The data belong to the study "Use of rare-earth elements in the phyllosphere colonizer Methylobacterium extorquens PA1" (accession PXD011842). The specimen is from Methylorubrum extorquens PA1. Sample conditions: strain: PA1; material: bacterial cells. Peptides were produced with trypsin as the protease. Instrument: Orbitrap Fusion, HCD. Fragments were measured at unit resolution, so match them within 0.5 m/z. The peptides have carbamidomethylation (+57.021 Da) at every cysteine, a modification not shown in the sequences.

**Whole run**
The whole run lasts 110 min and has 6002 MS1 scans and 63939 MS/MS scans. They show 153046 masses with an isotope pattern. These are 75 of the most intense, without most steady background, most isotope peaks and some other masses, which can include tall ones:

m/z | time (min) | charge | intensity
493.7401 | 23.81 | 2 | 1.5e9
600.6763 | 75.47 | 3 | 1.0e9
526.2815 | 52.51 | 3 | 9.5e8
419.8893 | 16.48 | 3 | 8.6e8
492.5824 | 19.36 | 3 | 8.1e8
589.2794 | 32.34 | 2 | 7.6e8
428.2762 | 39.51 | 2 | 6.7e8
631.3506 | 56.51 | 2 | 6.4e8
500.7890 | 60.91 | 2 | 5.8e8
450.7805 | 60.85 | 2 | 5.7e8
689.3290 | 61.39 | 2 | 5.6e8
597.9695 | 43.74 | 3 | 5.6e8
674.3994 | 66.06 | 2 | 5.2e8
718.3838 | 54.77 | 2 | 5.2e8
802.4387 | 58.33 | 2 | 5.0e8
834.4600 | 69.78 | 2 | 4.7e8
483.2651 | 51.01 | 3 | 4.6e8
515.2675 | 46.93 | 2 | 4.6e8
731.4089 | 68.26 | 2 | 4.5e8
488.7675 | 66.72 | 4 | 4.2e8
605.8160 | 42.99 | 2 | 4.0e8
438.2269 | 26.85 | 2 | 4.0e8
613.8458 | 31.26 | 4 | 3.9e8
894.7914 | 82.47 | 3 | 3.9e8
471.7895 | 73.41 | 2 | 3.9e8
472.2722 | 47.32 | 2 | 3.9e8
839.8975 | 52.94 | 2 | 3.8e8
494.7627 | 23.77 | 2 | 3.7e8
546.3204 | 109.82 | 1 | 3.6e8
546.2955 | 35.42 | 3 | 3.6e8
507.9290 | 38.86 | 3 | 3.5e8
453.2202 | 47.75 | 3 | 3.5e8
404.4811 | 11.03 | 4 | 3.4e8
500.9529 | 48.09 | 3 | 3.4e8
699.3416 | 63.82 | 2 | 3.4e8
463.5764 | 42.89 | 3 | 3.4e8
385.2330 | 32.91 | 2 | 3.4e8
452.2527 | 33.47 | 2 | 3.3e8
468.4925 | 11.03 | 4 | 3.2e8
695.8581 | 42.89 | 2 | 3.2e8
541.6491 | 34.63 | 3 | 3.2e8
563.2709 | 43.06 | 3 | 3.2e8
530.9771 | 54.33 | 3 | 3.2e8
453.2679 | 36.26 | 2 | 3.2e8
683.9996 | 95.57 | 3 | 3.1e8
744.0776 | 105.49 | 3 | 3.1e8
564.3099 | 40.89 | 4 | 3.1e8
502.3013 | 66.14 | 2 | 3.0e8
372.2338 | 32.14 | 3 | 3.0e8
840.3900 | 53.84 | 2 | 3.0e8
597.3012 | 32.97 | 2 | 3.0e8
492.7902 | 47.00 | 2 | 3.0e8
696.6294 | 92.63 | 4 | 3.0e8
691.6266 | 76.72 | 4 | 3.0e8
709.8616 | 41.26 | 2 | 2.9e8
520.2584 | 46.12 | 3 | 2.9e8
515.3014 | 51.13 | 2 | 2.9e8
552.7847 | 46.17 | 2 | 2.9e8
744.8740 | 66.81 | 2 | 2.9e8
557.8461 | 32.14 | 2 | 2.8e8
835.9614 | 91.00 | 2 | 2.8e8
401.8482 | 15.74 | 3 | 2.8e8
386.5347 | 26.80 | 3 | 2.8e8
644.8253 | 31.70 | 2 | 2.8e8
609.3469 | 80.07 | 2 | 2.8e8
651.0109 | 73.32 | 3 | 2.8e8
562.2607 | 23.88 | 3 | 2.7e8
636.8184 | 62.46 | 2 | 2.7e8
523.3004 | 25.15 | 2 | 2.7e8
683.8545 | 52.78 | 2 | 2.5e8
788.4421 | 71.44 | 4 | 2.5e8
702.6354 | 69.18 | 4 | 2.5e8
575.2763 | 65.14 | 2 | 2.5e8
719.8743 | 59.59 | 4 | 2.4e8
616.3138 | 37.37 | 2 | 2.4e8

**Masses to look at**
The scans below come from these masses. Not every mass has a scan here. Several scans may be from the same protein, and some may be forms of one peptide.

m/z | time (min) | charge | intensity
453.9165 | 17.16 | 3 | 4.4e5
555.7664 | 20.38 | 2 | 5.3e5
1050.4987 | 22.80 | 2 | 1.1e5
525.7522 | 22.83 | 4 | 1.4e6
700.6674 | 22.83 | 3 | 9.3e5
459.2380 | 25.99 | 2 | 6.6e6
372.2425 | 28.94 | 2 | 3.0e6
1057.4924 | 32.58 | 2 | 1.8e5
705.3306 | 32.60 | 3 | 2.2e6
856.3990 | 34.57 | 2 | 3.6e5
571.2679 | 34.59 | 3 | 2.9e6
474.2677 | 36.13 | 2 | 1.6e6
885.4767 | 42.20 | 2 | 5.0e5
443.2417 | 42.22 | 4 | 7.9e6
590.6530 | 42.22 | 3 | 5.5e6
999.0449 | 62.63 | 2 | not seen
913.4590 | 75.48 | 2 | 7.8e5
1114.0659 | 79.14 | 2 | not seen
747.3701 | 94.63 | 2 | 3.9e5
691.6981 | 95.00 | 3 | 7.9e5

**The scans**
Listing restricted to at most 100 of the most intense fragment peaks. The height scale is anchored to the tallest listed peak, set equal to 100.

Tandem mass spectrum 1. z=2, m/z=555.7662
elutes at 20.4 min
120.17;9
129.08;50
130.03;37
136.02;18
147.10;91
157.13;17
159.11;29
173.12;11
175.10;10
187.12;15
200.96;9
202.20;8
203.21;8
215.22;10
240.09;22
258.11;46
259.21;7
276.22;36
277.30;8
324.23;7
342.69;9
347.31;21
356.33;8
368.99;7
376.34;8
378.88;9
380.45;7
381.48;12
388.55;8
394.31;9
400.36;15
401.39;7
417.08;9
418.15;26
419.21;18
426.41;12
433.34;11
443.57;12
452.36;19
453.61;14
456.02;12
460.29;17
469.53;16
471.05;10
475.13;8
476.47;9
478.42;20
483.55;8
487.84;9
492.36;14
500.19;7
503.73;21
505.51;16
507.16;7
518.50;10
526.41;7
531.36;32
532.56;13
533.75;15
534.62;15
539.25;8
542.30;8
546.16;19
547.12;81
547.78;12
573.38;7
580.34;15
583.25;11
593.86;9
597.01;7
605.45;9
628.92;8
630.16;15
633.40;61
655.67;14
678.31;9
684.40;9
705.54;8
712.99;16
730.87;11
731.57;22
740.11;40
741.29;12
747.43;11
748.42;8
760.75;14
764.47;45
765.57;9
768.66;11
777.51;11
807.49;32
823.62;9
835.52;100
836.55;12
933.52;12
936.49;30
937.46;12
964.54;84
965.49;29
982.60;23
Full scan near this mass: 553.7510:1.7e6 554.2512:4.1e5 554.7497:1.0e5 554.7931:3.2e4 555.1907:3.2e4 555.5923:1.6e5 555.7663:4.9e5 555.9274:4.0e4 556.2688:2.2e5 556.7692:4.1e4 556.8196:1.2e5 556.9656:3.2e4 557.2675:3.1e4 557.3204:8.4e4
Peaks accounted for: y1 +K at 147.10, y2 +E at 276.22, y3 +A at 347.31, y4 +M at 478.42, y6 +AE at 678.31, y7 +E at 807.49, b3 +RFE at 433.34, b5 +AE at 633.40, b6 +M at 764.47, b7 +A at 835.52, b8 +E at 964.54, y4-H2O at 460.29, b6-NH3 at 747.43, a1 or y1-H2O at 129.08, y8-H2O or a8 at 936.49, precursor-H2O++ at 547.12, F immonium at 120.17, b6 iso1 at 765.57, b7 iso1 at 836.55, b8 iso1 at 965.49
Suggested sequence: RFEAEMAEK
Probability correct: 0.99
Protein: EF-P lysine aminoacylase GenX (BK022_25730, A0A1S1P1V8, Methylorubrum extorquens)

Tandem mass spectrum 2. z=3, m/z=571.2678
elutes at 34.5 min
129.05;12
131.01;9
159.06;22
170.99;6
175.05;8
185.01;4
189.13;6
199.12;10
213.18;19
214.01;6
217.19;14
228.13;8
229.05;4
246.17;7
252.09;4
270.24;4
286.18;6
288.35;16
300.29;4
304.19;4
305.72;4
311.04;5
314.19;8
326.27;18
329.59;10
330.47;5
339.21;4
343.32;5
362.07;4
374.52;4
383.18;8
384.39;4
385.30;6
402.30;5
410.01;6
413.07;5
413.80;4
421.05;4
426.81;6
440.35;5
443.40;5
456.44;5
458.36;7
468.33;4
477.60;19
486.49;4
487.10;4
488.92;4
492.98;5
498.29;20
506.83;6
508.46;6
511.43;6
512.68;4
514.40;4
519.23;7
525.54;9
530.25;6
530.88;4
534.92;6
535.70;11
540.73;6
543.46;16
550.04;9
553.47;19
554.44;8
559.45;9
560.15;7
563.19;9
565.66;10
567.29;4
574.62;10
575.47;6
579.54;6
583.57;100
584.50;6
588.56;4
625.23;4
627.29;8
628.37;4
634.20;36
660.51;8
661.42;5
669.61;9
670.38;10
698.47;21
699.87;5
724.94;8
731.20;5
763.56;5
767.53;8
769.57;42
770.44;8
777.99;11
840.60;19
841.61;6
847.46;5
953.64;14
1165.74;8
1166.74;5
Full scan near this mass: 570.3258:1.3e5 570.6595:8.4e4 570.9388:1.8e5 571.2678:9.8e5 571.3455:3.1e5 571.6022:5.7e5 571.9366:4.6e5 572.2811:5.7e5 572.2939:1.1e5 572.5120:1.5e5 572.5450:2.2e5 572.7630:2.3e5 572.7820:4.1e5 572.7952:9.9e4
Peaks accounted for: y1 +R at 175.05, y3 +HA at 383.18, y4 +D at 498.29, y6 +AE at 698.47, y8 +AA at 840.60, y8++ at 421.05, y9 +L at 953.64, y9++ at 477.60, y11 +PD at 1165.74, y11++ at 583.57, y12++ +T at 634.20, y13++ +A at 669.61, b2 +AS at 159.06, b12++ at 543.46, y11-H2O++ at 574.62, y13-H2O++ at 660.51, b3-H2O or y2-H2O at 228.13, y7 or b16++ at 769.57, precursor-H2O+++ at 565.66, y8 iso1 at 841.61, y11 iso1 at 1166.74
Suggested sequence: ASSEATPDLAAAEDHAR
Probability correct: 0.99
Protein: Nuclease (KEC54_09025, A0AAX3WJB1, Methylorubrum extorquens)

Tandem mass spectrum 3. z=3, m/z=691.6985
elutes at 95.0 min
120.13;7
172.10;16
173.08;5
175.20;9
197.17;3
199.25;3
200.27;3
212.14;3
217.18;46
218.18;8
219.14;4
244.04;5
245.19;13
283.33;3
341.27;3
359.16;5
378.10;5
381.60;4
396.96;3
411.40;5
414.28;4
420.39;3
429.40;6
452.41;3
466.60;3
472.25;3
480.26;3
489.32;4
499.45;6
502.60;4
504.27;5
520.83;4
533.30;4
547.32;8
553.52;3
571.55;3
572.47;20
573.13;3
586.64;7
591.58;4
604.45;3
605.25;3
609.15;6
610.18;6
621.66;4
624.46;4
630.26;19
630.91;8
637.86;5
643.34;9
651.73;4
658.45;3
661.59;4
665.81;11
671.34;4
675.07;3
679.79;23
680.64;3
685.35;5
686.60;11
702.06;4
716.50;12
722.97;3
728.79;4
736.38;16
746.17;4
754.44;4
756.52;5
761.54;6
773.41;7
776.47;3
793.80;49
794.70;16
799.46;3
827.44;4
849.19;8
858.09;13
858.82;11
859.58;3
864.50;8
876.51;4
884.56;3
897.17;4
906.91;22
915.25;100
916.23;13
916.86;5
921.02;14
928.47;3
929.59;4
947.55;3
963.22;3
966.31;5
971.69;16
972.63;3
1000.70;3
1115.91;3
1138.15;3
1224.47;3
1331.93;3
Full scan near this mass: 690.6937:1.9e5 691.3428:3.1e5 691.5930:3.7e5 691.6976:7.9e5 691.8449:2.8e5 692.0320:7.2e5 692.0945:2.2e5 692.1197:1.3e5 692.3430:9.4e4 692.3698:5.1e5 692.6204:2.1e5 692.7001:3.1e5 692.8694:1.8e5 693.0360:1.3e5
Peaks accounted for: y1 +R at 175.20, y5 at 499.45, y7 +RV at 754.44, y11++ at 630.26, y12++ +V at 679.79, y14++ +DI at 793.80, y15++ +E at 858.09, y16++ +N at 915.25, y17++ +L at 971.69, b2 +ML at 245.19, b3 +N at 359.16, b6 +EDI at 716.50, y15-H2O++ at 849.19, b3-H2O at 341.27, a2 at 217.18, y10++ or y15+++ at 572.47, y13++ or y7-H2O at 736.38, F immonium at 120.13
Suggested sequence: MLNEDIVDLFERVPVGAR
Probability correct: 0.99
Protein: L,D-TPase catalytic domain-containing protein (BK022_05115, A0A1S1P8K8, Methylorubrum extorquens)

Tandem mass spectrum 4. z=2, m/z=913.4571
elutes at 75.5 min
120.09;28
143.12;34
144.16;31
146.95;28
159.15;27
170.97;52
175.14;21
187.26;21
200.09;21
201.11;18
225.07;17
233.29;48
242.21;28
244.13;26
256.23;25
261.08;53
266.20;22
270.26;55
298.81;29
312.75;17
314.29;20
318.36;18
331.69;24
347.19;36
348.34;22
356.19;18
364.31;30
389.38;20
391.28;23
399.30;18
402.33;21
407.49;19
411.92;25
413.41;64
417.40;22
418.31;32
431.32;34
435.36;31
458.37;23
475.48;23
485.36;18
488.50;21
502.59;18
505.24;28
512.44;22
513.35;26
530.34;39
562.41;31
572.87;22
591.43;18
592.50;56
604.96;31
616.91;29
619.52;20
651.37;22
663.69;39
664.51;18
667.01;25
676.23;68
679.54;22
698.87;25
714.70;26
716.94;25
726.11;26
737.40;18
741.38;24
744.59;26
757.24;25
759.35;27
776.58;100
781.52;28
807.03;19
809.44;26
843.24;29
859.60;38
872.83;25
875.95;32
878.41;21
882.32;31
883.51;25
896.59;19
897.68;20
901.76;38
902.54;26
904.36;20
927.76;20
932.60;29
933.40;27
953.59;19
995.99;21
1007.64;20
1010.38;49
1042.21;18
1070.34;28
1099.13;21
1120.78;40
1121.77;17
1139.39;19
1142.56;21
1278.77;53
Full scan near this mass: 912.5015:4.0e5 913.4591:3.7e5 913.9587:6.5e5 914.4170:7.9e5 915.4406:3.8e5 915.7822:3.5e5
Peaks accounted for: y1 +R at 175.14, y4 +GAD at 418.31, y5 +S at 505.24, y6 +S at 592.50, y7 +A at 663.69, y8 +L at 776.58, y10 +GV at 932.60, y12 +GM at 1120.78, y14 +AS at 1278.77, b6 at 619.52, b4-H2O at 431.32, b5-H2O at 530.34, a2 at 233.29, y7 iso1 at 664.51, y12 iso1 at 1121.77
Suggested sequence: FLSTVASGMGVLASSGADR
Probability correct: 0.99
Protein: TetR/AcrR family transcriptional regulator (KEC54_25170, A0AAX3WG54, Methylorubrum extorquens)

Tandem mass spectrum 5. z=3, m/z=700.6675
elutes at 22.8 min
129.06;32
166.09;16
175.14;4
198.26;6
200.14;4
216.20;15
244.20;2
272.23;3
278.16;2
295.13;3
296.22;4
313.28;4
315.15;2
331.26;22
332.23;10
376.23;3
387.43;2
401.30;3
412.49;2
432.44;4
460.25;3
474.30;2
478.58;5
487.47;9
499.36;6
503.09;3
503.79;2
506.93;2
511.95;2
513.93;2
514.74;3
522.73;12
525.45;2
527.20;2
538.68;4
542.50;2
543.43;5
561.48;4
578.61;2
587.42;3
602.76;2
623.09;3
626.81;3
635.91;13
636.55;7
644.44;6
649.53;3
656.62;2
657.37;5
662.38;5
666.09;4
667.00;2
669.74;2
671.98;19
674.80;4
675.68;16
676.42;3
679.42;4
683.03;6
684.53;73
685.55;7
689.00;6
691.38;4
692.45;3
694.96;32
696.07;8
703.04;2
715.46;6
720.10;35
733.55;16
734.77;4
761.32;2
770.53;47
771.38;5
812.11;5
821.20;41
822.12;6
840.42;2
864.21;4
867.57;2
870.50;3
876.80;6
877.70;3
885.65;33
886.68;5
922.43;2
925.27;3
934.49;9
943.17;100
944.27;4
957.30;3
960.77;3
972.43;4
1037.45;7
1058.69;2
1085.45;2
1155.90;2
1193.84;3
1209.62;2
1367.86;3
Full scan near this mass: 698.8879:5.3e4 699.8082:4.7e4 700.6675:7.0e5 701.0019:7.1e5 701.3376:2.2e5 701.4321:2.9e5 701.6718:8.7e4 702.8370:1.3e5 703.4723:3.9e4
Peaks accounted for: y1 +R at 175.14, y8++ at 487.47, y9++ +A at 522.73, y10++ +E at 587.42, y11++ +P at 635.91, y12 +P at 1367.86, y12++ at 684.53, y13++ +A at 720.10, y15++ +TT at 821.20, y17++ +DE at 943.17, y18+++ +K at 671.98, b2 +SK at 216.20, b4 +DE at 460.25, b7 +TTA at 733.55, y12-H2O++ at 675.68, b2-H2O at 198.26, b6-H2O at 644.44, b7-H2O at 715.46, b3++ or y2++ at 166.09, y2 or b3 at 331.26, y14++ or b15++ at 770.53, y16++ or b17++ at 885.65, precursor-H2O+++ at 694.96
Suggested sequence: SKDETTAPPEAPVSEDDRR
Probability correct: 0.99
Protein: Nuclease (KEC54_09025, A0AAX3WJB1, Methylorubrum extorquens)

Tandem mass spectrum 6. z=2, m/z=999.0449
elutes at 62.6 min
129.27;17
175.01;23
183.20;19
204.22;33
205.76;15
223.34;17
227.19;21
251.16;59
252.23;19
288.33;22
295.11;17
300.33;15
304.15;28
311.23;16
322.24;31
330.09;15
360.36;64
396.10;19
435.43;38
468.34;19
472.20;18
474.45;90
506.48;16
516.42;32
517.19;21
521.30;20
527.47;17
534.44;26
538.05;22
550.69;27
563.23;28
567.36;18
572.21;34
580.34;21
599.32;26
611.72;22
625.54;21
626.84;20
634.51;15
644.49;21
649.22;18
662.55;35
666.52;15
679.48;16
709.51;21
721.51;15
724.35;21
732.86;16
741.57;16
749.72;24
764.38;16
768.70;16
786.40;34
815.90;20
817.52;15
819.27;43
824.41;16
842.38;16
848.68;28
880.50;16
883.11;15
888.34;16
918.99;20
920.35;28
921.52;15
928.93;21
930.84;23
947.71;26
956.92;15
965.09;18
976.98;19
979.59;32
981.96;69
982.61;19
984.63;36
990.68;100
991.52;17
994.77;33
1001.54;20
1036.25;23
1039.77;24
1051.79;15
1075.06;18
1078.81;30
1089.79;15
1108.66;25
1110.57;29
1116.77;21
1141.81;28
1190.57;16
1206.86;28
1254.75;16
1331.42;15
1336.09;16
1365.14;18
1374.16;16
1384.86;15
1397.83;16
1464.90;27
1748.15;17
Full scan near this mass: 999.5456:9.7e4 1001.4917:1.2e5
Peaks accounted for: y2 +GK at 204.22, y4 +GV at 360.36, y6 +GV at 516.42, y7 +Y at 679.48, y13 at 1206.86, y19++ at 930.84, b2 +HL at 251.16, b3 +A at 322.24, b4 +L at 435.43, b5 +V at 534.44, b6 +Q at 662.55, b8 +EG at 848.68, b12 at 1190.57, y1-H2O at 129.27, b3-H2O at 304.15, b6-H2O at 644.49, b14-NH3 at 1464.90, a2 at 223.34, a5 at 506.48, a6 at 634.51
Suggested sequence: HLALVQEGGTALQYGVGVGK
Probability correct: 0.99
Protein: L,D-TPase catalytic domain-containing protein (BK022_05115, A0A1S1P8K8, Methylorubrum extorquens)

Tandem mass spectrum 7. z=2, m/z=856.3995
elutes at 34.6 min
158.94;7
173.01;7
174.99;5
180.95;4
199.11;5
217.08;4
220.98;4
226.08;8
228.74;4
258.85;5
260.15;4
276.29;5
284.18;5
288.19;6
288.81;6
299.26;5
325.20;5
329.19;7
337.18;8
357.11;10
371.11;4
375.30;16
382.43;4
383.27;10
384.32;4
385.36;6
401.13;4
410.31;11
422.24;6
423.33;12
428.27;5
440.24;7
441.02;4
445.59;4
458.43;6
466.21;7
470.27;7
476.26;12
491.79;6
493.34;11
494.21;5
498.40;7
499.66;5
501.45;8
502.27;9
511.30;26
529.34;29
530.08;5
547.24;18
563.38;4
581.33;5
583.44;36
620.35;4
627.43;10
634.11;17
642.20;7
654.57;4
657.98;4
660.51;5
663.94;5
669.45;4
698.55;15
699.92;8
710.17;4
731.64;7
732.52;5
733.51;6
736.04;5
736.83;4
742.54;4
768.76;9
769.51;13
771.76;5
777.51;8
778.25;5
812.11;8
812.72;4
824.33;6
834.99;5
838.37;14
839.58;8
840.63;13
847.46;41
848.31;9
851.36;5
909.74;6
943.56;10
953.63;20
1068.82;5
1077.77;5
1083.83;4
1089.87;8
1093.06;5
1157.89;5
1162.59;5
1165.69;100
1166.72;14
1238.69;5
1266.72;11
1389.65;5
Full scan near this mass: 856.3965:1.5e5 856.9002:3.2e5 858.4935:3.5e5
The same neutral mass as scan 2, in a different charge state and at about the same time. The peaks in common include scan 2's y4, y6, y8, y9, y11, y11++, y12++ and y13++.
Peaks accounted for: y3 +HAR at 383.27, y4 +D at 498.40, y5 +E at 627.43, y6 +A at 698.55, y7 +A at 769.51, y8 +A at 840.63, y9 +L at 953.63, y11 +PD at 1165.69, y11++ at 583.44, y12 +T at 1266.72, y12++ at 634.11, y13++ +A at 669.45, y15++ +SE at 777.51, b4 at 375.30, b6 +AT at 547.24, b10 at 943.56, b5-H2O at 428.27, b6-H2O at 529.34, precursor-H2O++ at 847.46, y3 iso1 at 384.32, y11 iso1 at 1166.72
Suggested sequence: ASSEATPDLAAAEDHAR
Probability correct: 0.99
Protein: Nuclease (KEC54_09025, A0AAX3WJB1, Methylorubrum extorquens)

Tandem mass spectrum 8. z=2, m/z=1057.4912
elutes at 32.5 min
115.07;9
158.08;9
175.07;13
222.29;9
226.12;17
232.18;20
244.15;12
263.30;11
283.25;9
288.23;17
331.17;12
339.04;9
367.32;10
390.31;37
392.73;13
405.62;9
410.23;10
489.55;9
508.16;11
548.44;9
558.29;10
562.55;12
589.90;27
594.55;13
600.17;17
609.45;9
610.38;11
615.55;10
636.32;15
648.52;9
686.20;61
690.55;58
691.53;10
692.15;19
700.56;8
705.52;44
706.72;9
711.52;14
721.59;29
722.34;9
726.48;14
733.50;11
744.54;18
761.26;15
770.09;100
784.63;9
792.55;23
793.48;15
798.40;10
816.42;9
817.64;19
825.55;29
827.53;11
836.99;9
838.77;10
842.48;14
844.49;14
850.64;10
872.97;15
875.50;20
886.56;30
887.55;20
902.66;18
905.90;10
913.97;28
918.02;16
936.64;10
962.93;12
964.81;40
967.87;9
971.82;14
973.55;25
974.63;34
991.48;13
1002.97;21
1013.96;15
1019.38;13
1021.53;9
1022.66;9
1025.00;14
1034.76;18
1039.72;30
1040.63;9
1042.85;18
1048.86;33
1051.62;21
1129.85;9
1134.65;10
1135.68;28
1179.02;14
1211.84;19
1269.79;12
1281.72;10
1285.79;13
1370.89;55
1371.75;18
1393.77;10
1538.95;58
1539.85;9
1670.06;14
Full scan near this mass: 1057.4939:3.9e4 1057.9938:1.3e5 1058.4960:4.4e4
Peaks accounted for: y2 +GR at 232.18, y6 at 721.59, y8 +HI at 971.82, y9 +A at 1042.85, y10 +S at 1129.85, y13 +PGS at 1370.89, y13++ at 686.20, y15 +PA at 1538.95, y15++ at 770.09, y18++ +TCQ at 964.81, b3 +SVT at 288.23, b7 at 744.54, b14 at 1393.77, y7-NH3 at 817.64, b5-H2O at 558.29, b7-H2O at 726.48, a5 at 548.44, precursor-H2O++ at 1048.86, y13 iso1 at 1371.75, y15 iso1 at 1539.85
Suggested sequence: SVTCQPAPGSSAHICTVEGR
Probability correct: 0.99
Protein: Nuclease (KEC54_09025, A0AAX3WJB1, Methylorubrum extorquens)

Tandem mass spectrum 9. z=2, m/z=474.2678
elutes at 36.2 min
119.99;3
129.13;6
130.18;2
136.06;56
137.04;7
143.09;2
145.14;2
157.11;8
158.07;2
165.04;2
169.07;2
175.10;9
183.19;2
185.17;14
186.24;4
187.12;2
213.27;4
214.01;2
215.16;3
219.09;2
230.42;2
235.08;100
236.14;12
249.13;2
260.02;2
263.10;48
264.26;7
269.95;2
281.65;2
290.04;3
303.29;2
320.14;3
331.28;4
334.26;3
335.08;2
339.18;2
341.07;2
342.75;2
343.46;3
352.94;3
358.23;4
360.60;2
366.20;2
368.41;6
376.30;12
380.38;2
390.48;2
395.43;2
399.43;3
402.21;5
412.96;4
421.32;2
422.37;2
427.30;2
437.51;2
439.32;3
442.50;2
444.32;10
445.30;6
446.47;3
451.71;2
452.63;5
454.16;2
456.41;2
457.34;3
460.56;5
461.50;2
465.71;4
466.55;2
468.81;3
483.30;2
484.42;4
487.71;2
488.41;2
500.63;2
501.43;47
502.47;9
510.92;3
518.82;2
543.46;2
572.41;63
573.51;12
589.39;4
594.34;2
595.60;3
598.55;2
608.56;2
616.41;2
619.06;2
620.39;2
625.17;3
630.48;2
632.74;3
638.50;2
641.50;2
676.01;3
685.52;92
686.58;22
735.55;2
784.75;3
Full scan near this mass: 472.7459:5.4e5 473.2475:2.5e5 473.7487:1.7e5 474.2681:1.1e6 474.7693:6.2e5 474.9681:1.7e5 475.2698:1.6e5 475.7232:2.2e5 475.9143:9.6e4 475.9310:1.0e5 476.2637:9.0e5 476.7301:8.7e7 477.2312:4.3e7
Peaks accounted for: y1 +R at 175.10, y4 +PTA at 444.32, y5 +G at 501.43, y6 +A at 572.41, y7 +L at 685.52, b2 +YV at 263.10, b3 +L at 376.30, y4-NH3 at 427.30, b3-H2O at 358.23, a2 at 235.08, y5 iso1 at 502.47, y6 iso1 at 573.51, y7 iso1 at 686.58
Suggested sequence: YVLAGPTAR
Probability correct: 0.99
Protein: TetR/AcrR family transcriptional regulator (KEC54_25170, A0AAX3WG54, Methylorubrum extorquens)

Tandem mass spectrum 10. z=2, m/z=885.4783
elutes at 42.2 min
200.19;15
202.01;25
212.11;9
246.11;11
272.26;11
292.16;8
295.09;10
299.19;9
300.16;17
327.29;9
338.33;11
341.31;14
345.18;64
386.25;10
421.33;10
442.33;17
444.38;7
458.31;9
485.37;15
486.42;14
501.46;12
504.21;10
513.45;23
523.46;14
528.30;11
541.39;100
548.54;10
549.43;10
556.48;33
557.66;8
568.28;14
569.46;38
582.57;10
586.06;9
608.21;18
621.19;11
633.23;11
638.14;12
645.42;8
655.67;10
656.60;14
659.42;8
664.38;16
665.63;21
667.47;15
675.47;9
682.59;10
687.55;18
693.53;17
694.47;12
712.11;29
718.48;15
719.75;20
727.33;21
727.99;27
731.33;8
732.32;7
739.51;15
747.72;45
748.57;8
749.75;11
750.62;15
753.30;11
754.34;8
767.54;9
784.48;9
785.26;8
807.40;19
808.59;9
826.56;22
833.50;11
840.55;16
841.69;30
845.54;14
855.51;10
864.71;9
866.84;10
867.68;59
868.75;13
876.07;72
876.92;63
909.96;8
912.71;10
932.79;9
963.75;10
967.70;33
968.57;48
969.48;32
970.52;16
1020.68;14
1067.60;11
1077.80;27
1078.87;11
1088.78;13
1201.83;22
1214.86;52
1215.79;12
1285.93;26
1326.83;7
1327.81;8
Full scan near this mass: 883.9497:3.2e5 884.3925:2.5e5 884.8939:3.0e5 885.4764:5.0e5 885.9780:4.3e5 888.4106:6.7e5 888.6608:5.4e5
Peaks accounted for: y2 +PR at 272.26, y5 +PEA at 569.46, y6 +L at 682.59, y9 +PLA at 963.75, y10 +G at 1020.68, y11 +G at 1077.80, y12 +H at 1214.86, y12++ at 608.21, y13 +A at 1285.93, y14++ +H at 712.11, y15++ +A at 747.72, b4 at 485.37, b5 +A at 556.48, b6 +H at 693.53, b7 +G at 750.62, b11 at 1088.78, b12 +L at 1201.83, b6-H2O at 675.47, precursor-H2O++ at 876.07, b5 iso1 at 557.66, y11 iso1 at 1078.87, y12 iso1 at 1215.79
Suggested sequence: YLAHAHGGPLALPEAPR
Probability correct: 0.99
Protein: a variant or close relative of Glutathione S-transferase (BK022_08235, A0A1S1P248, Methylorubrum extorquens)

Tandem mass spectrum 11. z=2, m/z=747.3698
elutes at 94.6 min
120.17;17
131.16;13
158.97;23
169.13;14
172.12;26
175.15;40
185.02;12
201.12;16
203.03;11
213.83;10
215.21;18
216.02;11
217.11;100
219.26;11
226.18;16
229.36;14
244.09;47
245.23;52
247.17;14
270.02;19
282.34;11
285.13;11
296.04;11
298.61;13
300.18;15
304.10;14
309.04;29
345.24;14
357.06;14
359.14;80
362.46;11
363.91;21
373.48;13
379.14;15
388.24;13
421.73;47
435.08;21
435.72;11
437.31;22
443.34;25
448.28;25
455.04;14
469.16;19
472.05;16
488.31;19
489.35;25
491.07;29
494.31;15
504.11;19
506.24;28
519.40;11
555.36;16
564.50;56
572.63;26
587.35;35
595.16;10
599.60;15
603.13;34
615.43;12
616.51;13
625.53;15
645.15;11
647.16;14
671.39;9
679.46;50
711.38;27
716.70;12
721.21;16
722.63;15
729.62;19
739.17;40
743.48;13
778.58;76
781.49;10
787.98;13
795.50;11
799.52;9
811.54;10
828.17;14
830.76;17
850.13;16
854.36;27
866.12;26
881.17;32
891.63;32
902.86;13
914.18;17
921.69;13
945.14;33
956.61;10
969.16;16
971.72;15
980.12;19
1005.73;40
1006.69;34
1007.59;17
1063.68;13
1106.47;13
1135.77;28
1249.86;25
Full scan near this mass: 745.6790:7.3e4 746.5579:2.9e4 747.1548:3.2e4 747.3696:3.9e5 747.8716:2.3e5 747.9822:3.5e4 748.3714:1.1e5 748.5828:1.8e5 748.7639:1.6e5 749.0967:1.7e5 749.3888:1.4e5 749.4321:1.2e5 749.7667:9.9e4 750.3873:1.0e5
Against scan 3, the neutral mass is about 579.35 Da lighter. The peaks in common include scan 3's b2, b3 and y1. Moved by the same mass, divided by the ion's charge: scan 3's y14++ to 504.11 (y8++ here), y16++ to 625.53 (y10++ here).
Peaks accounted for: y1 +R at 175.15, y2 +E at 304.10, y4 +LF at 564.50, y5 +D at 679.46, y6 +V at 778.58, y7 +I at 891.63, y8++ +D at 504.11, y9 +E at 1135.77, y10 +N at 1249.86, y10++ at 625.53, b2 +ML at 245.23, b3 +N at 359.14, b4 +E at 488.31, b5 +D at 603.13, a2 at 217.11, F immonium at 120.17
Suggested sequence: MLNEDIVDLFER
Probability correct: 0.99
Protein: L,D-TPase catalytic domain-containing protein (BK022_05115, A0A1S1P8K8, Methylorubrum extorquens)

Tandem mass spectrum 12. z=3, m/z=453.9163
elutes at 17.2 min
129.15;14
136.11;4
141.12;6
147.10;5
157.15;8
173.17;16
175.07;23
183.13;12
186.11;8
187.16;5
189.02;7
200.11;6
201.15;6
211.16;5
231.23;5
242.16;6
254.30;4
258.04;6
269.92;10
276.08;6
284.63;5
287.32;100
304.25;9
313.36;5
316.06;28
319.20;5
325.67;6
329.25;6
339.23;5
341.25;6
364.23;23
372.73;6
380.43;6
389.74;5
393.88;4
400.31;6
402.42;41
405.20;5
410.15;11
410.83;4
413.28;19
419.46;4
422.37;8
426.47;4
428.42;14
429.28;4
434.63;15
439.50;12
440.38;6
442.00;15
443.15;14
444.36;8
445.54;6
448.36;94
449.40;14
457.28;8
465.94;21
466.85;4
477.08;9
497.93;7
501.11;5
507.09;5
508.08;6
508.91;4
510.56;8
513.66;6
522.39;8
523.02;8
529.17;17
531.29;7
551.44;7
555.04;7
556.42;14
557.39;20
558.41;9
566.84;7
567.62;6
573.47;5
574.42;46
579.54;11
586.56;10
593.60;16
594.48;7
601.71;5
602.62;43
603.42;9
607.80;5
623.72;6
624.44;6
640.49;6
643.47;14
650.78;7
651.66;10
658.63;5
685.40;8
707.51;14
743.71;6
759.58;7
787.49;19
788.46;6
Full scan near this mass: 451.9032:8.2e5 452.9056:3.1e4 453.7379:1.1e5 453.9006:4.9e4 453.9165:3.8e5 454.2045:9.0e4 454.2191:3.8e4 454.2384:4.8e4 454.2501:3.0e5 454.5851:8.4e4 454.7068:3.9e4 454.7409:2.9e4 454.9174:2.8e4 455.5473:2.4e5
Peaks accounted for: y1 +R at 175.07, y2 +E at 304.25, y4 +LR at 573.47, y4++ at 287.32, y6++ +TE at 402.42, y8++ +SE at 510.56, y10++ +AL at 602.62, b3 +RAL at 341.25, b4 +S at 428.42, b5 +E at 557.39, b7 +TE at 787.49, b9++ +LR at 529.17, y4-NH3 at 556.42, b8-H2O++ at 442.00, a1 at 129.15, b10++ or y10-H2O++ at 593.60, precursor-H2O+++ at 448.36, b4 iso1 at 429.28, b5 iso1 at 558.41, b7 iso1 at 788.46
Suggested sequence: RALSETELRER
Probability correct: 0.99
Protein: TetR/AcrR family transcriptional regulator (KEC54_25170, A0AAX3WG54, Methylorubrum extorquens)

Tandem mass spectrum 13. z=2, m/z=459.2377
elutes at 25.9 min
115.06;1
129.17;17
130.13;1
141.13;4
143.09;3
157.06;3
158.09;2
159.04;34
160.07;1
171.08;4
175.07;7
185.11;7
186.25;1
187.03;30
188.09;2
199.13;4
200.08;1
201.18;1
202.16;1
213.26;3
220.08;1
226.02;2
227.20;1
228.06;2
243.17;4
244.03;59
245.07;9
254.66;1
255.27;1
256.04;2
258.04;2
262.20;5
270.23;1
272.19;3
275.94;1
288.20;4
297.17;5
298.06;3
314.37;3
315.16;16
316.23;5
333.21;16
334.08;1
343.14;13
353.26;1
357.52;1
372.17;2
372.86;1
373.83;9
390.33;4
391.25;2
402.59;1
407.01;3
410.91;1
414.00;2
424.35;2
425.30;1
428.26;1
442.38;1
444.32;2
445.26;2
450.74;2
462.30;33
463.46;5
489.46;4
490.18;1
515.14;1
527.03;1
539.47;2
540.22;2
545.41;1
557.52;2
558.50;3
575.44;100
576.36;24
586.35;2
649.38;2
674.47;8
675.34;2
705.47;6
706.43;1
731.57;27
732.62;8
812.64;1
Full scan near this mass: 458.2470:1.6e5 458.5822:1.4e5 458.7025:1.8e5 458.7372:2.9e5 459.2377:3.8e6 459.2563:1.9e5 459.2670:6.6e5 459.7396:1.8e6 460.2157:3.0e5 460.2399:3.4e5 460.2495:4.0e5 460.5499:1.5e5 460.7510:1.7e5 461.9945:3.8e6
Peaks accounted for: y1 +R at 175.07, y2 +S at 262.20, y3 +A at 333.21, y4 +E at 462.30, y5 +I at 575.44, y5++ at 288.20, y6 +V at 674.47, y7 +G at 731.57, b2 +DA at 187.03, b3 +G at 244.03, b4 +V at 343.14, y1-H2O at 157.06, b3-H2O at 226.02, a2 at 159.04, y3-H2O or a4 at 315.16, y4 iso1 at 463.46, y5 iso1 at 576.36, y6 iso1 at 675.34, y7 iso1 at 732.62
Suggested sequence: DAGVIEASR
Probability correct: 0.99
Protein: Glutathione S-transferase (BK022_08235, A0A1S1P248, Methylorubrum extorquens)

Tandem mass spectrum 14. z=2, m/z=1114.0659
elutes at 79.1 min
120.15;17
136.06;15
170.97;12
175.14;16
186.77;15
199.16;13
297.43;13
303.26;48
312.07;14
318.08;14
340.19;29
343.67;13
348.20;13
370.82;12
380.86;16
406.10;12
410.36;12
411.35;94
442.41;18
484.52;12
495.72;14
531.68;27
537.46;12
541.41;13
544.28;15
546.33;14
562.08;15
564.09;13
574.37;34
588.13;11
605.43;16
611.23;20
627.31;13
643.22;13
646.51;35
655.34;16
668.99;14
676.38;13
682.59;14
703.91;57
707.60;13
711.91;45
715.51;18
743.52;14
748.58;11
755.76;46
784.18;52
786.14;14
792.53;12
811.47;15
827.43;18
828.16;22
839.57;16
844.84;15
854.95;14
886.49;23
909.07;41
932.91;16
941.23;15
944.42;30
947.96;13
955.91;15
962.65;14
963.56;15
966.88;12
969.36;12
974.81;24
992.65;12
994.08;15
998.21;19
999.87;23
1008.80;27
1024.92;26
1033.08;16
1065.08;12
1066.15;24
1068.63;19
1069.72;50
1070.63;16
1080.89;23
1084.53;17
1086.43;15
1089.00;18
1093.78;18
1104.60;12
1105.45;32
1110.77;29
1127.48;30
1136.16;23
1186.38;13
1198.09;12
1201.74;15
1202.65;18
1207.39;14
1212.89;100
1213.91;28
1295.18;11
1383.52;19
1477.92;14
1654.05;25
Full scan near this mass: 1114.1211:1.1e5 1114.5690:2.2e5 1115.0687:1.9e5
Peaks accounted for: y1 +R at 175.14, y2 +K at 303.26, y5 +DID at 646.51, y11 at 1212.89, y14++ +PEA at 755.76, y15++ +G at 784.18, y16 +S at 1654.05, y17++ +Y at 909.07, b3 +(-17.03)-QEV at 340.19, b4 +A at 411.35, b5 +Y at 574.37, a5 at 546.33, precursor-H2O++ at 1105.45, y11 iso1 at 1213.91
Suggested sequence: (-17.03)-QEVAYSGPEAPGTIVVDIDKR
Probability correct: 0.99
Protein: L,D-TPase catalytic domain-containing protein (BK022_05115, A0A1S1P8K8, Methylorubrum extorquens)

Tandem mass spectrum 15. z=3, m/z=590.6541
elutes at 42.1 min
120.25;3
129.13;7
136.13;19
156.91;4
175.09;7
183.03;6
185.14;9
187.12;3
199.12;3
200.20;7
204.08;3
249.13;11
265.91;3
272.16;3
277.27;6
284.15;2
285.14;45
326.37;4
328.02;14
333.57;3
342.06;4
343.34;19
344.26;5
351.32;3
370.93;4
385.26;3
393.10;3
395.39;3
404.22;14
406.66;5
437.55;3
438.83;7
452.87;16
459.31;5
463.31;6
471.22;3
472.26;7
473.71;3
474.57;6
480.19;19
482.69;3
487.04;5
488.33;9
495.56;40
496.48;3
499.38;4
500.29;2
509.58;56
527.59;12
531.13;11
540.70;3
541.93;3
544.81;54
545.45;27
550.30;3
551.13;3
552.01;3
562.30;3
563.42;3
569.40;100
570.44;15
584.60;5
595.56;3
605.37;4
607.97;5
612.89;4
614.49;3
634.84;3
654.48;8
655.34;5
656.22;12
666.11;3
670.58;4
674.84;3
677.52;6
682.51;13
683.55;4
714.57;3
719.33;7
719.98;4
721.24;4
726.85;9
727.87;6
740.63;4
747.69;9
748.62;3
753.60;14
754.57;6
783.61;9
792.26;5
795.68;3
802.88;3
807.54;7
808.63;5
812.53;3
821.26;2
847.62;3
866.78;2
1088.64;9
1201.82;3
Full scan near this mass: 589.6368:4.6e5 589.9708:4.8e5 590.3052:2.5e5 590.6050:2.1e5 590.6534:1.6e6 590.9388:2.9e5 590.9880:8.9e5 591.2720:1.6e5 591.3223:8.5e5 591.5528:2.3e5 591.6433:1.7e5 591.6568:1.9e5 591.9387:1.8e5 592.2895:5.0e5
The same neutral mass as scan 10, at another charge and at about the same time. The peaks in common include scan 10's b11, b12, y5, y6, y12++ and y15++.
Peaks accounted for: y3 +APR at 343.34, y4 +E at 472.26, y5 +P at 569.40, y5++ at 285.14, y6 +L at 682.51, y7 +A at 753.60, y12++ at 607.97, y15++ +AHA at 747.69, b2 +YL at 277.27, b8 at 807.54, b8++ at 404.22, b9++ +P at 452.87, b10++ +L at 509.58, b11 +A at 1088.64, b11++ at 544.81, b12 +L at 1201.82, b14++ +PE at 714.57, Y immonium at 136.13, y5 iso1 at 570.44, y6 iso1 at 683.55, y7 iso1 at 754.57
Suggested sequence: YLAHAHGGPLALPEAPR
Probability correct: 0.99
Protein: a variant or close relative of Glutathione S-transferase (BK022_08235, A0A1S1P248, Methylorubrum extorquens)

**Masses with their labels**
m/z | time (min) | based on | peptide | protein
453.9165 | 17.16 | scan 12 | RALSETELRER | TetR/AcrR family transcriptional regulator (A0AAX3WG54)
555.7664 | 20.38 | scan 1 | RFEAEMAEK | EF-P lysine aminoacylase GenX (A0A1S1P1V8)
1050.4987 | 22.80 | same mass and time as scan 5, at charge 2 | SKDETTAPPEAPVSEDDRR | Nuclease (A0AAX3WJB1)
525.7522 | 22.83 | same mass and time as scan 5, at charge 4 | SKDETTAPPEAPVSEDDRR | Nuclease (A0AAX3WJB1)
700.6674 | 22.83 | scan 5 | SKDETTAPPEAPVSEDDRR | Nuclease (A0AAX3WJB1)
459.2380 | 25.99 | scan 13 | DAGVIEASR | Glutathione S-transferase (A0A1S1P248)
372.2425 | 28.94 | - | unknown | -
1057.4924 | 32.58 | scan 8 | SVTCQPAPGSSAHICTVEGR | Nuclease (A0AAX3WJB1)
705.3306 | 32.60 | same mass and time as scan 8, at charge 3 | SVTCQPAPGSSAHICTVEGR | Nuclease (A0AAX3WJB1)
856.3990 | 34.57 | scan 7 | ASSEATPDLAAAEDHAR | Nuclease (A0AAX3WJB1)
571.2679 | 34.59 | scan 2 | ASSEATPDLAAAEDHAR | Nuclease (A0AAX3WJB1)
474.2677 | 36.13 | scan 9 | YVLAGPTAR | TetR/AcrR family transcriptional regulator (A0AAX3WG54)
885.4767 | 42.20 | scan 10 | YLAHAHGGPLALPEAPR | a variant or close relative of Glutathione S-transferase (A0A1S1P248)
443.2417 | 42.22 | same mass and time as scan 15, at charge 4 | YLAHAHGGPLALPEAPR | a variant or close relative of Glutathione S-transferase (A0A1S1P248)
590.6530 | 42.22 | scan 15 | YLAHAHGGPLALPEAPR | a variant or close relative of Glutathione S-transferase (A0A1S1P248)
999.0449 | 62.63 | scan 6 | HLALVQEGGTALQYGVGVGK | L,D-TPase catalytic domain-containing protein (A0A1S1P8K8)
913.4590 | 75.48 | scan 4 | FLSTVASGMGVLASSGADR | TetR/AcrR family transcriptional regulator (A0AAX3WG54)
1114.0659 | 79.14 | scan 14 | (-17.03)-QEVAYSGPEAPGTIVVDIDKR | L,D-TPase catalytic domain-containing protein (A0A1S1P8K8)
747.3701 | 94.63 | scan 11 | MLNEDIVDLFER | L,D-TPase catalytic domain-containing protein (A0A1S1P8K8)
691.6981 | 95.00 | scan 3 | MLNEDIVDLFERVPVGAR | L,D-TPase catalytic domain-containing protein (A0A1S1P8K8)

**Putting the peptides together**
- Scans 2, 5, 7 and 8: 3 peptides of Nuclease (KEC54_09025, A0AAX3WJB1, Methylorubrum extorquens). These scans cover residues 11-29, 378-397 and 411-427 of its 436 residues.
- Scans 3, 6, 11 and 14: 4 peptides of L,D-TPase catalytic domain-containing protein (BK022_05115, A0A1S1P8K8, Methylorubrum extorquens). These scans cover residues 74-114 and 197-214 of its 225 residues.
- Scans 4, 9 and 12: 3 peptides of TetR/AcrR family transcriptional regulator (KEC54_25170, A0AAX3WG54, Methylorubrum extorquens). These scans cover residues 74-82, 129-139 and 161-179 of its 201 residues.
- Scans 10, 13 and 15: 2 peptides of Glutathione S-transferase (BK022_08235, A0A1S1P248, Methylorubrum extorquens) or of its close relatives.